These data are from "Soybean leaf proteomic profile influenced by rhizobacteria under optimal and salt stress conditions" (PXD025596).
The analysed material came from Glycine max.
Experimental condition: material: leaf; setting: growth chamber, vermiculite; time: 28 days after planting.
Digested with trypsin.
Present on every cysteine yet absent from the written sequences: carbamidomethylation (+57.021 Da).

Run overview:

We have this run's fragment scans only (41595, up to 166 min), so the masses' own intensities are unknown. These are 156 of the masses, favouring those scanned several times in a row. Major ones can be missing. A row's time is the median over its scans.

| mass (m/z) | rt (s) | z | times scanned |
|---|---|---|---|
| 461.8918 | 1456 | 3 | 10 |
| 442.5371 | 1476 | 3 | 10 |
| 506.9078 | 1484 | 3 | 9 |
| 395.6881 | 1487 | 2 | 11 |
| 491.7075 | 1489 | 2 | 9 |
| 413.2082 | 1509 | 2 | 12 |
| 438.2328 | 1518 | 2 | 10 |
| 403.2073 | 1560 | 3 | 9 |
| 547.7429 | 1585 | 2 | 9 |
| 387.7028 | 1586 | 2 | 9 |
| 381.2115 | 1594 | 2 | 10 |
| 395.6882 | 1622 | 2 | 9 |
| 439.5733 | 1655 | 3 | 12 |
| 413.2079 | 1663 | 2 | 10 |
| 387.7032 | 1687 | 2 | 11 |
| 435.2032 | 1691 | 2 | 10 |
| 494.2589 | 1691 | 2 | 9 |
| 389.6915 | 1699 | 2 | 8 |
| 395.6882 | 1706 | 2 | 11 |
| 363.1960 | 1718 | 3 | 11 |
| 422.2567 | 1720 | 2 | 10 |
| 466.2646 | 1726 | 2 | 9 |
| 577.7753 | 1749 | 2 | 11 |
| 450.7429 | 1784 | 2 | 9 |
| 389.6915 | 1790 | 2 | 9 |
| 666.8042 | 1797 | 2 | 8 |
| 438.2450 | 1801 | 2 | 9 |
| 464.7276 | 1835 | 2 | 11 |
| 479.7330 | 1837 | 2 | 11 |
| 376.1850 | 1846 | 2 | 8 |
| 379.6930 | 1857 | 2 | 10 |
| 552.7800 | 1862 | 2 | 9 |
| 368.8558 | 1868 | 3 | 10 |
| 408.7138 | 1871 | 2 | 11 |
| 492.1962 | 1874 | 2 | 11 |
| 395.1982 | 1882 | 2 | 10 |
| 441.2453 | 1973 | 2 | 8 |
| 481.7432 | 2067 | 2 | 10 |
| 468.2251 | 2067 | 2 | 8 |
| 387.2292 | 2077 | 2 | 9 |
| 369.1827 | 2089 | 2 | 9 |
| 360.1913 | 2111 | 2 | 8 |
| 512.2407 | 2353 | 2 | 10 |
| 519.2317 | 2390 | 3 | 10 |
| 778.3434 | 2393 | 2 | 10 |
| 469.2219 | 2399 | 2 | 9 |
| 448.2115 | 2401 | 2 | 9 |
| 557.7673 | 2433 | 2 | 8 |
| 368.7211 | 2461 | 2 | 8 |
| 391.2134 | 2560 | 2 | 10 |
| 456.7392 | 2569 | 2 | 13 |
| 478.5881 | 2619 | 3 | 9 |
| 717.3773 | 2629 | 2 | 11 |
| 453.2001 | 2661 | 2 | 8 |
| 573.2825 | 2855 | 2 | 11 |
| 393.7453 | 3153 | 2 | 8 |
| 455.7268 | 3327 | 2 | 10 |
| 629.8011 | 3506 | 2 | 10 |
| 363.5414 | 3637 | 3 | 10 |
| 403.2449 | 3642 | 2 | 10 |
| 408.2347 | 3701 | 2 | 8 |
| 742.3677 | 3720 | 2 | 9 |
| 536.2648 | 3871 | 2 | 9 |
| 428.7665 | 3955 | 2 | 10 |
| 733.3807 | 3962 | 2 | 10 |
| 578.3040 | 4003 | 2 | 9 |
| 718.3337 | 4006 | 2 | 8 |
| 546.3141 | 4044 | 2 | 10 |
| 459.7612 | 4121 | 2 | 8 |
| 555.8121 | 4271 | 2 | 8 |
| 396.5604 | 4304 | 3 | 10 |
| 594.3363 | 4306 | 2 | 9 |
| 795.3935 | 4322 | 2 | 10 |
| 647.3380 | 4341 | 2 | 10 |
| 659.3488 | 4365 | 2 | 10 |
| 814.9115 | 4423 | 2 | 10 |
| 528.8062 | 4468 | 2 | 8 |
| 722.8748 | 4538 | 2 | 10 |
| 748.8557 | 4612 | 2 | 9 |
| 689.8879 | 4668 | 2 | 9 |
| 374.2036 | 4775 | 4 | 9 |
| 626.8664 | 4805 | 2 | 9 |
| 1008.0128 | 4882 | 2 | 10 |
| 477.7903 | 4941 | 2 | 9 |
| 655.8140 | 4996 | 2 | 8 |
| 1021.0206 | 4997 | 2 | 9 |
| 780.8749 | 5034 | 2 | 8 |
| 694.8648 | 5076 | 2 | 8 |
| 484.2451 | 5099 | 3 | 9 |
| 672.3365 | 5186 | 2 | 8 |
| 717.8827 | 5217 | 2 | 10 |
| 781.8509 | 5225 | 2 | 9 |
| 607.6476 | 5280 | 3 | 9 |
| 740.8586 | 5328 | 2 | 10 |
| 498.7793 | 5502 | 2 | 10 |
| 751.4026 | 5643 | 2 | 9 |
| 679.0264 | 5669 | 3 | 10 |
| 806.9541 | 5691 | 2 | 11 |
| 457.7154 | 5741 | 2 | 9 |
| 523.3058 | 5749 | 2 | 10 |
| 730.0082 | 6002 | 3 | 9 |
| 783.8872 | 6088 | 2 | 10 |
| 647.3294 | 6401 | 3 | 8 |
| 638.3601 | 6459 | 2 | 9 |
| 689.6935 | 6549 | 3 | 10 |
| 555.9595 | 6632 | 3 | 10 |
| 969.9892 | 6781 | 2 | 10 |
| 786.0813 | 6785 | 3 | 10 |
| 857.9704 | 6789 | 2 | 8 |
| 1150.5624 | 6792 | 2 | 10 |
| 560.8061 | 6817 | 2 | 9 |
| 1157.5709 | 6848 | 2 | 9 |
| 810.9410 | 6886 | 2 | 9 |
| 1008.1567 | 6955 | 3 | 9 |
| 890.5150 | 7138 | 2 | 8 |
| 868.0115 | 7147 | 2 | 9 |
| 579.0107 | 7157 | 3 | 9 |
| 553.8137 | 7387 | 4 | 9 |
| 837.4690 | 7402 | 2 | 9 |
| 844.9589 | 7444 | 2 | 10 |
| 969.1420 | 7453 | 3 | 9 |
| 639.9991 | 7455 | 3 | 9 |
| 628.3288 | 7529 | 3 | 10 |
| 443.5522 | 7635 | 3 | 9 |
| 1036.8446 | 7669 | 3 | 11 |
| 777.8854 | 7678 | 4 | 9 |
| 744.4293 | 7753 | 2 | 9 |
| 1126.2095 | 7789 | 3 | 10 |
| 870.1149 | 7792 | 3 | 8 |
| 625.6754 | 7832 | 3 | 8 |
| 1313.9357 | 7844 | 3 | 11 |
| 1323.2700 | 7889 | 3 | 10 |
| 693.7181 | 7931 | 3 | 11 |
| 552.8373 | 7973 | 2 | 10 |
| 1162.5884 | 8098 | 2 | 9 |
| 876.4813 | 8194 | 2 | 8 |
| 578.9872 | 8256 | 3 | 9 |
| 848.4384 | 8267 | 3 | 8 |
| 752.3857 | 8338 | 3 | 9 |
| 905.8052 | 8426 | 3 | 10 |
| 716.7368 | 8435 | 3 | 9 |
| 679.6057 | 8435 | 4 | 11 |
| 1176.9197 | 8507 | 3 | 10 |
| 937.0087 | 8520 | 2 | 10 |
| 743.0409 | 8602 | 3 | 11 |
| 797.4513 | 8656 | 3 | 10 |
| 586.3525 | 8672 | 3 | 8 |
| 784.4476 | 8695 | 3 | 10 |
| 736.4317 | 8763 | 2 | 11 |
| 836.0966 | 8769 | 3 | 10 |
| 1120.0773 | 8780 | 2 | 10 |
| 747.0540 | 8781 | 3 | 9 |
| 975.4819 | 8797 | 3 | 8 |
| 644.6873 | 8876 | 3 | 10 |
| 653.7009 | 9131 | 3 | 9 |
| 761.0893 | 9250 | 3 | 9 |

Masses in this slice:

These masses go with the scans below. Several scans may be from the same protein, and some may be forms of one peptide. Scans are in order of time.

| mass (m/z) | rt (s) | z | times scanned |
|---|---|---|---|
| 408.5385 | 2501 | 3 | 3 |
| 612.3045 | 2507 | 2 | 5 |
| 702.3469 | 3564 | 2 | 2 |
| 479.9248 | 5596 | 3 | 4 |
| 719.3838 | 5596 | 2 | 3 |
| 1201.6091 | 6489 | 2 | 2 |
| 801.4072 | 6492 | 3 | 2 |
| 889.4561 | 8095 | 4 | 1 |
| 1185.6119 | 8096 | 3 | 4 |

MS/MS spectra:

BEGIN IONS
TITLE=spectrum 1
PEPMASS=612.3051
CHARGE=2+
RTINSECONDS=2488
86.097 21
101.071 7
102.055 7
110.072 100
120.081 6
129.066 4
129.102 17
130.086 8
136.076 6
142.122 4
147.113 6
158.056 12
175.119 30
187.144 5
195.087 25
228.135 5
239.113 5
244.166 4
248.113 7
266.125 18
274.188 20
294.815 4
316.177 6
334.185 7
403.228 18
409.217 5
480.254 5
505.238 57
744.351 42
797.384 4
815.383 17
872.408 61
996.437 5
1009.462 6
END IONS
Top hit: LTHGAPEDEVR
ID confidence: 99%
Protein: superoxide dismutase (LOC100815376, I1LKZ2)
Annotation:
* 86.097 = L/I immonium
* 101.071 = internal GA-CO
* 102.055 = E immonium
* 110.072 = H immonium
* 129.066 = internal GA
* 175.119 = y1
* 187.144 = a2
* 195.087 = internal HG
* 239.113 = internal TH
* 266.125 = internal HGA
* 274.188 = y2
* 334.185 = b3-H2O
* 403.228 = y3
* 409.217 = b4
* 480.254 = b5
* 505.238 = y9++
* 744.351 = y6
* 797.384 = y7-H2O
* 815.383 = y7
* 872.408 = y8
* 1009.462 = y9

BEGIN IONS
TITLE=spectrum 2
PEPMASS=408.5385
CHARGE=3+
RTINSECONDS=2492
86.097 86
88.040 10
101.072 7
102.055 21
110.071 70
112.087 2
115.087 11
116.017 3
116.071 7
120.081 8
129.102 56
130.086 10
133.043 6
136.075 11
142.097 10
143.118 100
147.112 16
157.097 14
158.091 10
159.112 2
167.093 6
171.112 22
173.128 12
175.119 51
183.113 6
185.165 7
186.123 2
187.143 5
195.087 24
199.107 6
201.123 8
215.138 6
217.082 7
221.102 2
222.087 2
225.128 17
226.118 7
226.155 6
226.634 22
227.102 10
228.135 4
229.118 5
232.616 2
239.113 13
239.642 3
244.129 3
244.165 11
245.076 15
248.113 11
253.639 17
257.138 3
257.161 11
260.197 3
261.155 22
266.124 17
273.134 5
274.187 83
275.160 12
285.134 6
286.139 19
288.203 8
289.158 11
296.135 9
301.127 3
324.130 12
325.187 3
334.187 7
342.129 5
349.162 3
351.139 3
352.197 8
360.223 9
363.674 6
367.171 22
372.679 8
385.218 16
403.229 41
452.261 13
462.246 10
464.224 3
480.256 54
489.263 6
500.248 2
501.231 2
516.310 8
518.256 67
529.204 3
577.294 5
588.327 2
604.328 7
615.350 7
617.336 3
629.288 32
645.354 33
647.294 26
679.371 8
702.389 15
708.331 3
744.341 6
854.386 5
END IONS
The same neutral mass as scan 1, in a different charge state and at about the same time. Shared peaks include scan 1's b5, y1, y2 and y3.
Top hit: LTHGAPEDEVR
ID confidence: 99%
Protein: superoxide dismutase (LOC100815376, I1LKZ2)
Annotation:
* 86.097 = L/I immonium
* 88.040 = D immonium
* 102.055 = E immonium
* 110.071 = H immonium
* 112.087 = R-NH3 immonium
* 158.091 = y1-NH3
* 167.093 = internal HG-CO
* 175.119 = y1
* 187.143 = a2
* 195.087 = internal HG
* 199.107 = internal PE-CO
* 201.123 = internal EV-CO
* 215.138 = b2
* 217.082 = internal ED-CO
* 221.102 = internal TH-H2O
* 226.118 = internal GAP
* 227.102 = internal PE
* 229.118 = internal EV
* 239.113 = internal TH
* 245.076 = internal ED
* 257.161 = y2-NH3
* 266.124 = internal HGA
* 274.187 = y2
* 289.158 = b6++
* 296.135 = internal THG
* 334.187 = b3-H2O
* 342.129 = internal PED
* 352.197 = b3
* 363.674 = y6-H2O++
* 367.171 = internal THGA
* 372.679 = y6++
* 385.218 = y3-H2O
* 403.229 = y3
* 452.261 = a5
* 462.246 = b5-H2O
* 480.256 = b5
* 500.248 = y4-H2O
* 501.231 = y4-NH3
* 518.256 = y4
* 629.288 = y5-H2O
* 647.294 = y5

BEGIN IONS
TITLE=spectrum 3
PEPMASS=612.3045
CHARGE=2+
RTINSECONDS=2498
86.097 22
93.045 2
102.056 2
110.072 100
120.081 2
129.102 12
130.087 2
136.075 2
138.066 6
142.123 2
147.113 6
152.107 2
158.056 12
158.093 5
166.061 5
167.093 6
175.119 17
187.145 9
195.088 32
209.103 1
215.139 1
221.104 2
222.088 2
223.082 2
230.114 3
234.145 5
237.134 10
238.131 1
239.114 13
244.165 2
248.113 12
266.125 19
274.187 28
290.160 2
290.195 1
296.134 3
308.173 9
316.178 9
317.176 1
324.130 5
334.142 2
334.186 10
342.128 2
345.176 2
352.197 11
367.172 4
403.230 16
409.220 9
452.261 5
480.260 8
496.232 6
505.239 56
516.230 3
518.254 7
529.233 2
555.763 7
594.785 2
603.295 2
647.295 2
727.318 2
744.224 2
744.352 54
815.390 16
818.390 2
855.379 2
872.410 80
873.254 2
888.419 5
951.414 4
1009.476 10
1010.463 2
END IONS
Same neutral mass as scan 2, in a different charge state and at about the same time. Shared peaks include that scan's b2, b3, b5, y1, y2, y3, y4 and y5.
Top hit: LTHGAPEDEVR
ID confidence: 99%
Protein: superoxide dismutase (LOC100815376, I1LKZ2)
Annotation:
* 86.097 = L/I immonium
* 102.056 = E immonium
* 110.072 = H immonium
* 158.093 = y1-NH3
* 167.093 = internal HG-CO
* 175.119 = y1
* 187.145 = a2
* 195.088 = internal HG
* 215.139 = b2
* 221.104 = internal TH-H2O
* 239.114 = internal TH
* 266.125 = internal HGA
* 274.187 = y2
* 296.134 = internal THG
* 334.186 = b3-H2O
* 342.128 = internal PED
* 352.197 = b3
* 367.172 = internal THGA
* 403.230 = y3
* 409.220 = b4
* 452.261 = a5
* 480.260 = b5
* 496.232 = y9-H2O++
* 505.239 = y9++
* 518.254 = y4
* 555.763 = y10++
* 603.295 = precursor-H2O++
* 647.295 = y5
* 744.352 = y6
* 815.390 = y7
* 855.379 = y8-NH3
* 872.410 = y8
* 1009.476 = y9

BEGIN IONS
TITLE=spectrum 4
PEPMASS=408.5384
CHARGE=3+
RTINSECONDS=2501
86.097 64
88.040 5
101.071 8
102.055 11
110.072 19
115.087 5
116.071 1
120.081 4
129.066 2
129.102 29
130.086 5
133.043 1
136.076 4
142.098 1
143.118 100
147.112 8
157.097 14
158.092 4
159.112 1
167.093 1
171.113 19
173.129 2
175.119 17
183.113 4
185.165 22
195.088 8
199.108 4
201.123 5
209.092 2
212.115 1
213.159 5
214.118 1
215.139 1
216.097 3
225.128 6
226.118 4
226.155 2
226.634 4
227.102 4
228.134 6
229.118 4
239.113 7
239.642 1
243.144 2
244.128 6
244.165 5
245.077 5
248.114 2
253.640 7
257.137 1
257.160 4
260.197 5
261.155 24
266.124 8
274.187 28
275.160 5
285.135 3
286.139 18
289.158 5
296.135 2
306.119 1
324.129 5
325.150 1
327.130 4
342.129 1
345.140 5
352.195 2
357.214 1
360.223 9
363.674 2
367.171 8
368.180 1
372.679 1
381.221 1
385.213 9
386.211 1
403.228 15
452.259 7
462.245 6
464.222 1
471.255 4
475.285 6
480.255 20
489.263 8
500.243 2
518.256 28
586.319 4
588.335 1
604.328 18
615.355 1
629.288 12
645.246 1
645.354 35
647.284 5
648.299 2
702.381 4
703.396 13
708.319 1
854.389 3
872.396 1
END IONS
Same precursor as scan 2 and at about the same time. Shared peaks include that scan's b3, b5, b6++, y1, y2, y3, y4 and y6++.
Top hit: LTHGAPEDEVR
ID confidence: 99%
Protein: superoxide dismutase (LOC100815376, I1LKZ2)
Annotation:
* 86.097 = L/I immonium
* 88.040 = D immonium
* 102.055 = E immonium
* 110.072 = H immonium
* 158.092 = y1-NH3
* 175.119 = y1
* 215.139 = b2
* 226.118 = internal GAP
* 257.160 = y2-NH3
* 266.124 = internal HGA
* 274.187 = y2
* 289.158 = b6++
* 296.135 = internal THG
* 342.129 = internal PED
* 352.195 = b3
* 363.674 = y6-H2O++
* 367.171 = internal THGA
* 372.679 = y6++
* 403.228 = y3
* 452.259 = a5
* 462.245 = b5-H2O
* 480.255 = b5
* 500.243 = y4-H2O
* 518.256 = y4
* 629.288 = y5-H2O
* 854.389 = y8-H2O

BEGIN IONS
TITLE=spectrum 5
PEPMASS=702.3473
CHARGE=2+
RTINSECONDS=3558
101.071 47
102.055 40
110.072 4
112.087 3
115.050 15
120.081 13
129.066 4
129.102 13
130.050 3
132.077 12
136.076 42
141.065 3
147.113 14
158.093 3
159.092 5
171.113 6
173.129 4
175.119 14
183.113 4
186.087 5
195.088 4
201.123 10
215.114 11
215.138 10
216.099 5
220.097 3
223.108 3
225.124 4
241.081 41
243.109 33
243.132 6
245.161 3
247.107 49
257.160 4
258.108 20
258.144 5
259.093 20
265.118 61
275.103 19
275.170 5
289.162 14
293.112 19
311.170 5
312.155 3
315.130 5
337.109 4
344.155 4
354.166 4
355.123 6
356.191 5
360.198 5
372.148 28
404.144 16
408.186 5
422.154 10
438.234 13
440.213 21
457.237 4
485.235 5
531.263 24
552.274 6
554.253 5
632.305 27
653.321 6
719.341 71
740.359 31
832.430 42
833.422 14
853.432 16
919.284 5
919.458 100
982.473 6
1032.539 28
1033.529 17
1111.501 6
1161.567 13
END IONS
Top hit: GGQELSLSTGNAGGR
ID confidence: 99%
Protein: a variant or close relative of superoxide dismutase (LOC100815376, I1LKZ2)
Annotation:
* 101.071 = Q immonium
* 102.055 = E immonium
* 112.087 = R-NH3 immonium
* 115.050 = b2
* 158.093 = y1-NH3
* 175.119 = y1
* 186.087 = internal AGG
* 215.114 = a3
* 243.109 = b3
* 289.162 = y3
* 315.130 = internal GQE
* 344.155 = a4
* 355.123 = b4-NH3
* 360.198 = y4
* 372.148 = b4
* 457.237 = a5
* 485.235 = b5
* 531.263 = y6
* 554.253 = b6-H2O
* 632.305 = y7
* 719.341 = y8
* 832.430 = y9
* 919.458 = y10
* 1032.539 = y11
Probable second peptide in the scan: EYEELSTNYQK, charge 2, m/z 702.32; its peaks: y1 147.113, y2 275.170, b2 293.112, b3 422.154, y3 438.234, y4 552.274, y5 653.321, y6 740.359

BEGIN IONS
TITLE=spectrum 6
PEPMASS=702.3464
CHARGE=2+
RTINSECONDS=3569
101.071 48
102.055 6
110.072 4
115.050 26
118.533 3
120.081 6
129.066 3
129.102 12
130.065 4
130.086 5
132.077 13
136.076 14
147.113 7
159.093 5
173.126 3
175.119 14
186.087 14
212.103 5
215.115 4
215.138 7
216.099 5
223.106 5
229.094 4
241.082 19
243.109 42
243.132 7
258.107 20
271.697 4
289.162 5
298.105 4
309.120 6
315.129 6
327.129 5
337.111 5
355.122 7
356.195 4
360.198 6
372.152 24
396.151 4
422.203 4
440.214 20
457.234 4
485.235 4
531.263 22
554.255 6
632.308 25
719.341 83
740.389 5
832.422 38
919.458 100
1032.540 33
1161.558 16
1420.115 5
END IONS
The same precursor as scan 5 and at about the same time. The peaks in common include scan 5's y3, y4, y6, y7, y8, y9, y10 and y11.
Top hit: GGQELSLSTGNAGGR
ID confidence: 99%
Protein: a variant or close relative of superoxide dismutase (LOC100815376, I1LKZ2)
Annotation:
* 101.071 = Q immonium
* 102.055 = E immonium
* 115.050 = b2
* 129.066 = internal AG
* 175.119 = y1
* 186.087 = internal GQ
* 215.115 = a3
* 215.138 = internal EL-CO
* 243.109 = b3
* 243.132 = internal EL
* 258.107 = internal QE
* 289.162 = y3
* 315.129 = internal GQE
* 355.122 = b4-NH3
* 360.198 = y4
* 372.152 = b4
* 485.235 = b5
* 531.263 = y6
* 554.255 = b6-H2O
* 632.308 = y7
* 719.341 = y8
* 832.422 = y9
* 919.458 = y10
* 1032.540 = y11

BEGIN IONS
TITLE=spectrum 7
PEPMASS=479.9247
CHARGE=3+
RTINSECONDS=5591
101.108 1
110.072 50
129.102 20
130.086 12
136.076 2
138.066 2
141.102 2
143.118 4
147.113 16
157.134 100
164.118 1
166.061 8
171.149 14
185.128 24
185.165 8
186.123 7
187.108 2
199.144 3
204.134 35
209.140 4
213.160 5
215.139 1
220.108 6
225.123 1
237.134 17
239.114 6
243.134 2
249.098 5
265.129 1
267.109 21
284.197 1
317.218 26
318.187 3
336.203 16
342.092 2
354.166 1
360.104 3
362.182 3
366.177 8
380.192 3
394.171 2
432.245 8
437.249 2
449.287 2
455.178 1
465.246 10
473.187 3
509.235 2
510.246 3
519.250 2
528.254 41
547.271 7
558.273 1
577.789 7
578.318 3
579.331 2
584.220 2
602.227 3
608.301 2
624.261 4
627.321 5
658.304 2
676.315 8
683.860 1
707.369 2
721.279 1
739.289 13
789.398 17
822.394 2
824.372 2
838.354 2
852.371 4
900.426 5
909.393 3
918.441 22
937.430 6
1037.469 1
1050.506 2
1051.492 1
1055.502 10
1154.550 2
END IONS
Top hit: ALVVHELEDDLGK
ID confidence: 99%
Protein: superoxide dismutase (LOC100815376, I1LKZ2)
Annotation:
* 101.108 = K immonium
* 110.072 = H immonium
* 129.102 = y1-H2O
* 130.086 = y1-NH3
* 147.113 = y1
* 157.134 = a2
* 171.149 = internal VV-CO
* 185.128 = b2
* 185.165 = internal LV-CO
* 186.123 = y2-H2O
* 187.108 = y2-NH3
* 199.144 = internal VV
* 204.134 = y2
* 209.140 = internal VH-CO
* 213.160 = internal LV
* 215.139 = internal EL-CO
* 225.123 = internal EL-H2O
* 237.134 = internal VH
* 239.114 = internal HE-CO
* 243.134 = internal EL
* 249.098 = internal HE-H2O
* 267.109 = internal HE
* 284.197 = b3
* 317.218 = y3
* 336.203 = internal VVH
* 342.092 = internal EDD-H2O
* 360.104 = internal EDD
* 362.182 = internal HEL-H2O
* 366.177 = internal VHE
* 380.192 = internal HEL
* 432.245 = y4
* 437.249 = b8-H2O++
* 449.287 = internal LVVH
* 465.246 = internal VVHE
* 473.187 = internal LEDD
* 509.235 = internal HELE
* 519.250 = y9-H2O++
* 528.254 = y9++
* 547.271 = y5
* 577.789 = y10++
* 627.321 = y11++
* 658.304 = y6-H2O
* 676.315 = y6
* 683.860 = y12++
* 789.398 = y7
* 900.426 = y8-H2O
* 918.441 = y8
* 1055.502 = y9

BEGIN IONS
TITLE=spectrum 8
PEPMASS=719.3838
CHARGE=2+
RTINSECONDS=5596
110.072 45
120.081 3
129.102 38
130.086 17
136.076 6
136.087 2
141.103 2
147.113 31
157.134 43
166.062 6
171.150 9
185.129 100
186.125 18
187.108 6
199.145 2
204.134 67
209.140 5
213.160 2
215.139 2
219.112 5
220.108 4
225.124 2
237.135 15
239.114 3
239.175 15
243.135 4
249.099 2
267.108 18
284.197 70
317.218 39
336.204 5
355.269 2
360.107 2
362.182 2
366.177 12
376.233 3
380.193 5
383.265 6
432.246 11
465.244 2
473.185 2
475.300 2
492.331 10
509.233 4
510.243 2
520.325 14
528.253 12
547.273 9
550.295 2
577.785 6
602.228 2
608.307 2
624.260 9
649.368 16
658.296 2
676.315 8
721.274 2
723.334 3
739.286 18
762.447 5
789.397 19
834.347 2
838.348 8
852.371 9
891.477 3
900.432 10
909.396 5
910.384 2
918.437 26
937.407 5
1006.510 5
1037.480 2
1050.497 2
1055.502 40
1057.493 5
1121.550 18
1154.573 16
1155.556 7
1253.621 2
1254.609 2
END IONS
Same neutral mass as scan 7, at another charge and at about the same time. Recurring here: that scan's y4, y5, y6, y7, y8, y9, y9++ and y10++.
Top hit: ALVVHELEDDLGK
ID confidence: 99%
Protein: superoxide dismutase (LOC100815376, I1LKZ2)
Annotation:
* 110.072 = H immonium
* 129.102 = y1-H2O
* 130.086 = y1-NH3
* 147.113 = y1
* 157.134 = a2
* 171.150 = internal VV-CO
* 185.129 = b2
* 186.125 = y2-H2O
* 187.108 = y2-NH3
* 199.145 = internal VV
* 204.134 = y2
* 209.140 = internal VH-CO
* 213.160 = internal LV
* 215.139 = internal EL-CO
* 225.124 = internal EL-H2O
* 237.135 = internal VH
* 239.114 = internal HE-CO
* 243.135 = internal EL
* 249.099 = internal HE-H2O
* 267.108 = internal HE
* 284.197 = b3
* 317.218 = y3
* 336.204 = internal VVH
* 355.269 = a4
* 360.107 = internal EDD
* 362.182 = internal HEL-H2O
* 366.177 = internal VHE
* 380.193 = internal HEL
* 383.265 = b4
* 432.246 = y4
* 465.244 = internal VVHE
* 473.185 = internal LEDD
* 492.331 = a5
* 509.233 = internal HELE
* 520.325 = b5
* 528.253 = y9++
* 547.273 = y5
* 577.785 = y10++
* 649.368 = b6
* 676.315 = y6
* 762.447 = b7
* 789.397 = y7
* 900.432 = y8-H2O
* 918.437 = y8
* 1006.510 = b9
* 1037.480 = y9-H2O
* 1055.502 = y9
* 1121.550 = b10
* 1154.573 = y10

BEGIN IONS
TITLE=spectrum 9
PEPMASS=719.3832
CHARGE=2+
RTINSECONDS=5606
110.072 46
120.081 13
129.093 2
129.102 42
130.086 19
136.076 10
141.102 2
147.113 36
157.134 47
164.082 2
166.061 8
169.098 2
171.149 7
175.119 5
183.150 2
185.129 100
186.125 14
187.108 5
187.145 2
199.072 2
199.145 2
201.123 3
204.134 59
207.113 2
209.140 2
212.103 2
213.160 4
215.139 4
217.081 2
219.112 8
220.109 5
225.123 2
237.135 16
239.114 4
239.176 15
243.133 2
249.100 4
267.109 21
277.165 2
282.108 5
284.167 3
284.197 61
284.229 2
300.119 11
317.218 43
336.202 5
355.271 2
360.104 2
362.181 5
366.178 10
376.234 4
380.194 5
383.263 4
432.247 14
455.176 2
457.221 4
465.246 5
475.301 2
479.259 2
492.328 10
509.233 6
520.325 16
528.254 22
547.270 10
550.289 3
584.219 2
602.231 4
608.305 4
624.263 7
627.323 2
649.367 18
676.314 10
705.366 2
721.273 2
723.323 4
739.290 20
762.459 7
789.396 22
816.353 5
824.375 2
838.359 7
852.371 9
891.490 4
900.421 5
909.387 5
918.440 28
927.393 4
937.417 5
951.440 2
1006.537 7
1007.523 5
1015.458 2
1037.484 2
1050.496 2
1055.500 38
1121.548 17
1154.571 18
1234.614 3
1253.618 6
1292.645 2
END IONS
Same neutral mass as scan 7, at another charge and at about the same time. The peaks in common include that scan's y4, y5, y6, y7, y8, y9, y9++ and y11++.
Top hit: ALVVHELEDDLGK
ID confidence: 99%
Protein: superoxide dismutase (LOC100815376, I1LKZ2)
Annotation:
* 110.072 = H immonium
* 129.102 = y1-H2O
* 130.086 = y1-NH3
* 147.113 = y1
* 157.134 = a2
* 171.149 = internal VV-CO
* 185.129 = b2
* 186.125 = y2-H2O
* 187.108 = y2-NH3
* 199.145 = internal VV
* 204.134 = y2
* 209.140 = internal VH-CO
* 213.160 = internal LV
* 215.139 = internal EL-CO
* 225.123 = internal EL-H2O
* 237.135 = internal VH
* 239.114 = internal HE-CO
* 243.133 = internal EL
* 249.100 = internal HE-H2O
* 267.109 = internal HE
* 284.197 = b3
* 317.218 = y3
* 336.202 = internal VVH
* 355.271 = a4
* 360.104 = internal EDD
* 362.181 = internal HEL-H2O
* 366.178 = internal VHE
* 380.194 = internal HEL
* 383.263 = b4
* 432.247 = y4
* 465.246 = internal VVHE
* 479.259 = internal VHEL
* 492.328 = a5
* 509.233 = internal HELE
* 520.325 = b5
* 528.254 = y9++
* 547.270 = y5
* 627.323 = y11++
* 649.367 = b6
* 676.314 = y6
* 789.396 = y7
* 891.490 = b8
* 918.440 = y8
* 1037.484 = y9-H2O
* 1055.500 = y9
* 1121.548 = b10
* 1154.571 = y10

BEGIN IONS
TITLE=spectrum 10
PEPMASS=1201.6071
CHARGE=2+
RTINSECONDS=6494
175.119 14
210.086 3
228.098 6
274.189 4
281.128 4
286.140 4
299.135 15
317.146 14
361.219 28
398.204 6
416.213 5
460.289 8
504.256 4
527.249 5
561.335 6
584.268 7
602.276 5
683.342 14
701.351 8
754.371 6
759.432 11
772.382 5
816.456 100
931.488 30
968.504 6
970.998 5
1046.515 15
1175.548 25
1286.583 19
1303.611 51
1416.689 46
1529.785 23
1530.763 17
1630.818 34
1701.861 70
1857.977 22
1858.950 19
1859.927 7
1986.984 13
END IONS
Top hit: GTSAVEGVATLIQEDDGPTTVSVR
ID confidence: 99%
Protein: superoxide dismutase (LOC100815376, I1LKZ2)
Annotation:
* 175.119 = y1
* 228.098 = b3-H2O
* 274.189 = y2
* 286.140 = internal VEG
* 299.135 = b4-H2O
* 317.146 = b4
* 361.219 = y3
* 398.204 = b5-H2O
* 416.213 = b5
* 460.289 = y4
* 527.249 = b6-H2O
* 561.335 = y5
* 584.268 = b7-H2O
* 602.276 = b7
* 683.342 = b8-H2O
* 701.351 = b8
* 754.371 = b9-H2O
* 759.432 = y7
* 772.382 = b9
* 816.456 = y8
* 931.488 = y9
* 968.504 = b11-H2O
* 1046.515 = y10
* 1175.548 = y11
* 1286.583 = y12-NH3
* 1303.611 = y12
* 1416.689 = y13
* 1529.785 = y14
* 1630.818 = y15
* 1701.861 = y16
* 1857.977 = y18
* 1986.984 = y19

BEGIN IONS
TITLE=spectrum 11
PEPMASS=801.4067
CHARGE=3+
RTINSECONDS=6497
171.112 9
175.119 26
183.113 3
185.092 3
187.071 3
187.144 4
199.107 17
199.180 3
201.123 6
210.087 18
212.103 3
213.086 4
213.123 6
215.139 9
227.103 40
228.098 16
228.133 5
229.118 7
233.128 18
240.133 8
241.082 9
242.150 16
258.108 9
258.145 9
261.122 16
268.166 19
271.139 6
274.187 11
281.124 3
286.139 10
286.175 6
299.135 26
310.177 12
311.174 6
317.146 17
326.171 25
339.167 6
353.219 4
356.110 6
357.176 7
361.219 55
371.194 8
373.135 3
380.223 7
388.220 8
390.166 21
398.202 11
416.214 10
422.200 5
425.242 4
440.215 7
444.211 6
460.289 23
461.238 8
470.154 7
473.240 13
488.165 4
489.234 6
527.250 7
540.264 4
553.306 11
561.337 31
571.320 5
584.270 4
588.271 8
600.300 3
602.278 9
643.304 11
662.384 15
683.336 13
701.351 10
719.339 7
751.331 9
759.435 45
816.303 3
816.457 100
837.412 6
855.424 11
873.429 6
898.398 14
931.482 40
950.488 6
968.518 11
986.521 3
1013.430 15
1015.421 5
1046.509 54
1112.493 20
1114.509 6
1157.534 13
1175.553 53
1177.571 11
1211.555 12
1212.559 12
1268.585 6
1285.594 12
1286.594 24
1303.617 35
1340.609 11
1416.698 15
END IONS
The same neutral mass as scan 10, at another charge and at about the same time. Recurring here: scan 10's y5, y7, y8, y9, y10, y11, y12 and y13.
Top hit: GTSAVEGVATLIQEDDGPTTVSVR
ID confidence: 99%
Protein: superoxide dismutase (LOC100815376, I1LKZ2)
Annotation:
* 171.112 = internal AV
* 175.119 = y1
* 183.113 = internal TV-H2O
* 187.071 = internal EG
* 187.144 = internal TL-CO
* 199.107 = internal PT
* 201.123 = internal TV
* 215.139 = internal TL
* 228.098 = b3-H2O
* 228.133 = internal GVA
* 229.118 = internal VE
* 240.133 = internal SAV-H2O
* 242.150 = internal IQ
* 258.108 = internal QE
* 258.145 = internal SAV
* 268.166 = internal ATL-H2O
* 274.187 = y2
* 286.139 = internal VEG
* 286.175 = internal ATL
* 299.135 = b4-H2O
* 317.146 = b4
* 357.176 = internal AVEG
* 361.219 = y3
* 371.194 = internal IQE
* 373.135 = internal QED
* 380.223 = y7++
* 388.220 = a5
* 398.202 = b5-H2O
* 416.214 = b5
* 460.289 = y4
* 488.165 = internal QEDD
* 527.250 = b6-H2O
* 561.337 = y5
* 584.270 = b7-H2O
* 602.278 = b7
* 643.304 = y12-H2O++
* 662.384 = y6
* 683.336 = b8-H2O
* 701.351 = b8
* 759.435 = y7
* 816.457 = y8
* 855.424 = b10-H2O
* 873.429 = b10
* 931.482 = y9
* 986.521 = b11
* 1046.509 = y10
* 1157.534 = y11-H2O
* 1175.553 = y11
* 1285.594 = y12-H2O
* 1286.594 = y12-NH3
* 1303.617 = y12
* 1416.698 = y13
Probable second peptide in the scan: YPEVVDFYDYYK, charge 2, m/z 800.86; its peaks: b2 261.122, y2 310.177, b3 390.166, y3 473.240, b4 489.234, y5 751.331, y6 898.398, y7 1013.430, y8 1112.493, y9 1211.555, y10 1340.609

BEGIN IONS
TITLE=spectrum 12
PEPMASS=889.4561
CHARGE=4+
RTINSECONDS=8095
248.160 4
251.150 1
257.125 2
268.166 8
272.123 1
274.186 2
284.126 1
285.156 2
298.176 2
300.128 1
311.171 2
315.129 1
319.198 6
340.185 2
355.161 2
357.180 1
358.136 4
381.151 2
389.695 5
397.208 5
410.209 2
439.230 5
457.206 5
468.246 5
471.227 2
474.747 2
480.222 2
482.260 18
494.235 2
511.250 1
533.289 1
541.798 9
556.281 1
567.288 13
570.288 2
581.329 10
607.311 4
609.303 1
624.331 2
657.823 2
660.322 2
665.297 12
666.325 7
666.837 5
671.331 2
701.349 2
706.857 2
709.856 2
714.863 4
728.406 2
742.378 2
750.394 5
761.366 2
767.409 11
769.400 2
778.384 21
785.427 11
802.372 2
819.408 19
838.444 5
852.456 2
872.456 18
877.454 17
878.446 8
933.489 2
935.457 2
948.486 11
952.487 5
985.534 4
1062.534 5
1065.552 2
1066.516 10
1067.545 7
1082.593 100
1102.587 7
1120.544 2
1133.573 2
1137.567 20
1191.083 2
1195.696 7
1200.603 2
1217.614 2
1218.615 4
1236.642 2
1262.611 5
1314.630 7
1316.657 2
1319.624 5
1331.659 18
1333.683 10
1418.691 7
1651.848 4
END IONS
Top hit: HAGDLGNIVANAEGVAEATIVDNQIPLSGPNSVVGR
ID confidence: 99%
Protein: superoxide dismutase (LOC100815376, I1LKZ2)
Annotation:
* 257.125 = internal ANA
* 272.123 = internal AEA
* 285.156 = internal LGN
* 298.176 = internal PLS
* 315.129 = internal NAE
* 358.136 = internal DNQ
* 381.151 = b4
* 389.695 = b8++
* 439.230 = b9++
* 457.206 = internal VDNQ
* 474.747 = b10++
* 494.235 = b5
* 533.289 = y11-NH3++
* 541.798 = y11++
* 567.288 = b12++
* 660.322 = b14++
* 665.297 = b7
* 701.349 = b15-NH3++
* 709.856 = b15++
* 728.406 = y7
* 750.394 = a8
* 761.366 = b8-NH3
* 767.409 = y8-H2O
* 778.384 = b8
* 785.427 = y8
* 872.456 = y9
* 877.454 = b9
* 948.486 = b10
* 952.487 = b20++
* 985.534 = y10
* 1062.534 = b11
* 1065.552 = y11-NH3
* 1082.593 = y11
* 1133.573 = b12
* 1195.696 = y12
* 1262.611 = b13
* 1319.624 = b14
* 1333.683 = b27-NH3++
* 1418.691 = b15
Probable second peptide in the scan: GPLENLLDHLDNPVANNAWVYATK, charge 3, m/z 888.78; its peaks: y2 248.160, b3 268.166, y3 319.198, b4 397.208, y4 482.260, b5 511.250, y5 581.329, b6 624.331, y7 838.444, b10 1102.587, y10 1137.567, b11 1217.614, y11 1236.642, b12 1331.659

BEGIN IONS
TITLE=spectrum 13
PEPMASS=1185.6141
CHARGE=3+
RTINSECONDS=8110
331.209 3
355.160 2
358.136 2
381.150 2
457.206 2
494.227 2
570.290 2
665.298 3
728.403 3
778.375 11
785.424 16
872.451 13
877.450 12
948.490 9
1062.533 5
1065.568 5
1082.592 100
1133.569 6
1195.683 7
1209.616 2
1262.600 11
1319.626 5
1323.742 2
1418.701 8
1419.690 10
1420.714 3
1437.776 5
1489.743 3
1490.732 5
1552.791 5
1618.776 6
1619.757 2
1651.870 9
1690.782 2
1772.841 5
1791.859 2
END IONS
The same neutral mass as scan 12, at another charge and at about the same time. Shared peaks include that scan's b13, b14, b15, y7, y8, y9, y11 and y12.
Top hit: HAGDLGNIVANAEGVAEATIVDNQIPLSGPNSVVGR
ID confidence: 99%
Protein: superoxide dismutase (LOC100815376, I1LKZ2)
Annotation:
* 331.209 = y3
* 358.136 = internal DNQ
* 381.150 = b4
* 457.206 = internal VDNQ
* 494.227 = b5
* 665.298 = b7
* 728.403 = y7
* 778.375 = b8
* 785.424 = y8
* 872.451 = y9
* 877.450 = b9
* 948.490 = b10
* 1062.533 = b11
* 1065.568 = y11-NH3
* 1082.592 = y11
* 1133.569 = b12
* 1195.683 = y12
* 1262.600 = b13
* 1319.626 = b14
* 1323.742 = y13
* 1418.701 = b15
* 1437.776 = y14
* 1489.743 = b16
* 1552.791 = y15
* 1618.776 = b17
* 1651.870 = y16
* 1772.841 = b19-H2O

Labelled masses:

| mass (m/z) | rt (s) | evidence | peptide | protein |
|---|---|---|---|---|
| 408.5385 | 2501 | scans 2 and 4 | LTHGAPEDEVR | superoxide dismutase (I1LKZ2) |
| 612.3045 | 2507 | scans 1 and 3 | LTHGAPEDEVR | superoxide dismutase (I1LKZ2) |
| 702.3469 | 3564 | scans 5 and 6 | GGQELSLSTGNAGGR | a variant or close relative of superoxide dismutase (I1LKZ2) |
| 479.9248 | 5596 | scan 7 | ALVVHELEDDLGK | superoxide dismutase (I1LKZ2) |
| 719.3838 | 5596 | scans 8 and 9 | ALVVHELEDDLGK | superoxide dismutase (I1LKZ2) |
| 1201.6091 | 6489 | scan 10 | GTSAVEGVATLIQEDDGPTTVSVR | superoxide dismutase (I1LKZ2) |
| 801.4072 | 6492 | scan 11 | GTSAVEGVATLIQEDDGPTTVSVR | superoxide dismutase (I1LKZ2) |
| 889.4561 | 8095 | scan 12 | HAGDLGNIVANAEGVAEATIVDNQIPLSGPNSVVGR | superoxide dismutase (I1LKZ2) |
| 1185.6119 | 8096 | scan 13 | HAGDLGNIVANAEGVAEATIVDNQIPLSGPNSVVGR | superoxide dismutase (I1LKZ2) |

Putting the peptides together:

- Scans 1, 2, 3, 4, 5, 6, 7, 8, 9, 10, 11, 12 and 13: 5 peptides of superoxide dismutase (LOC100815376, I1LKZ2) or of its close relatives.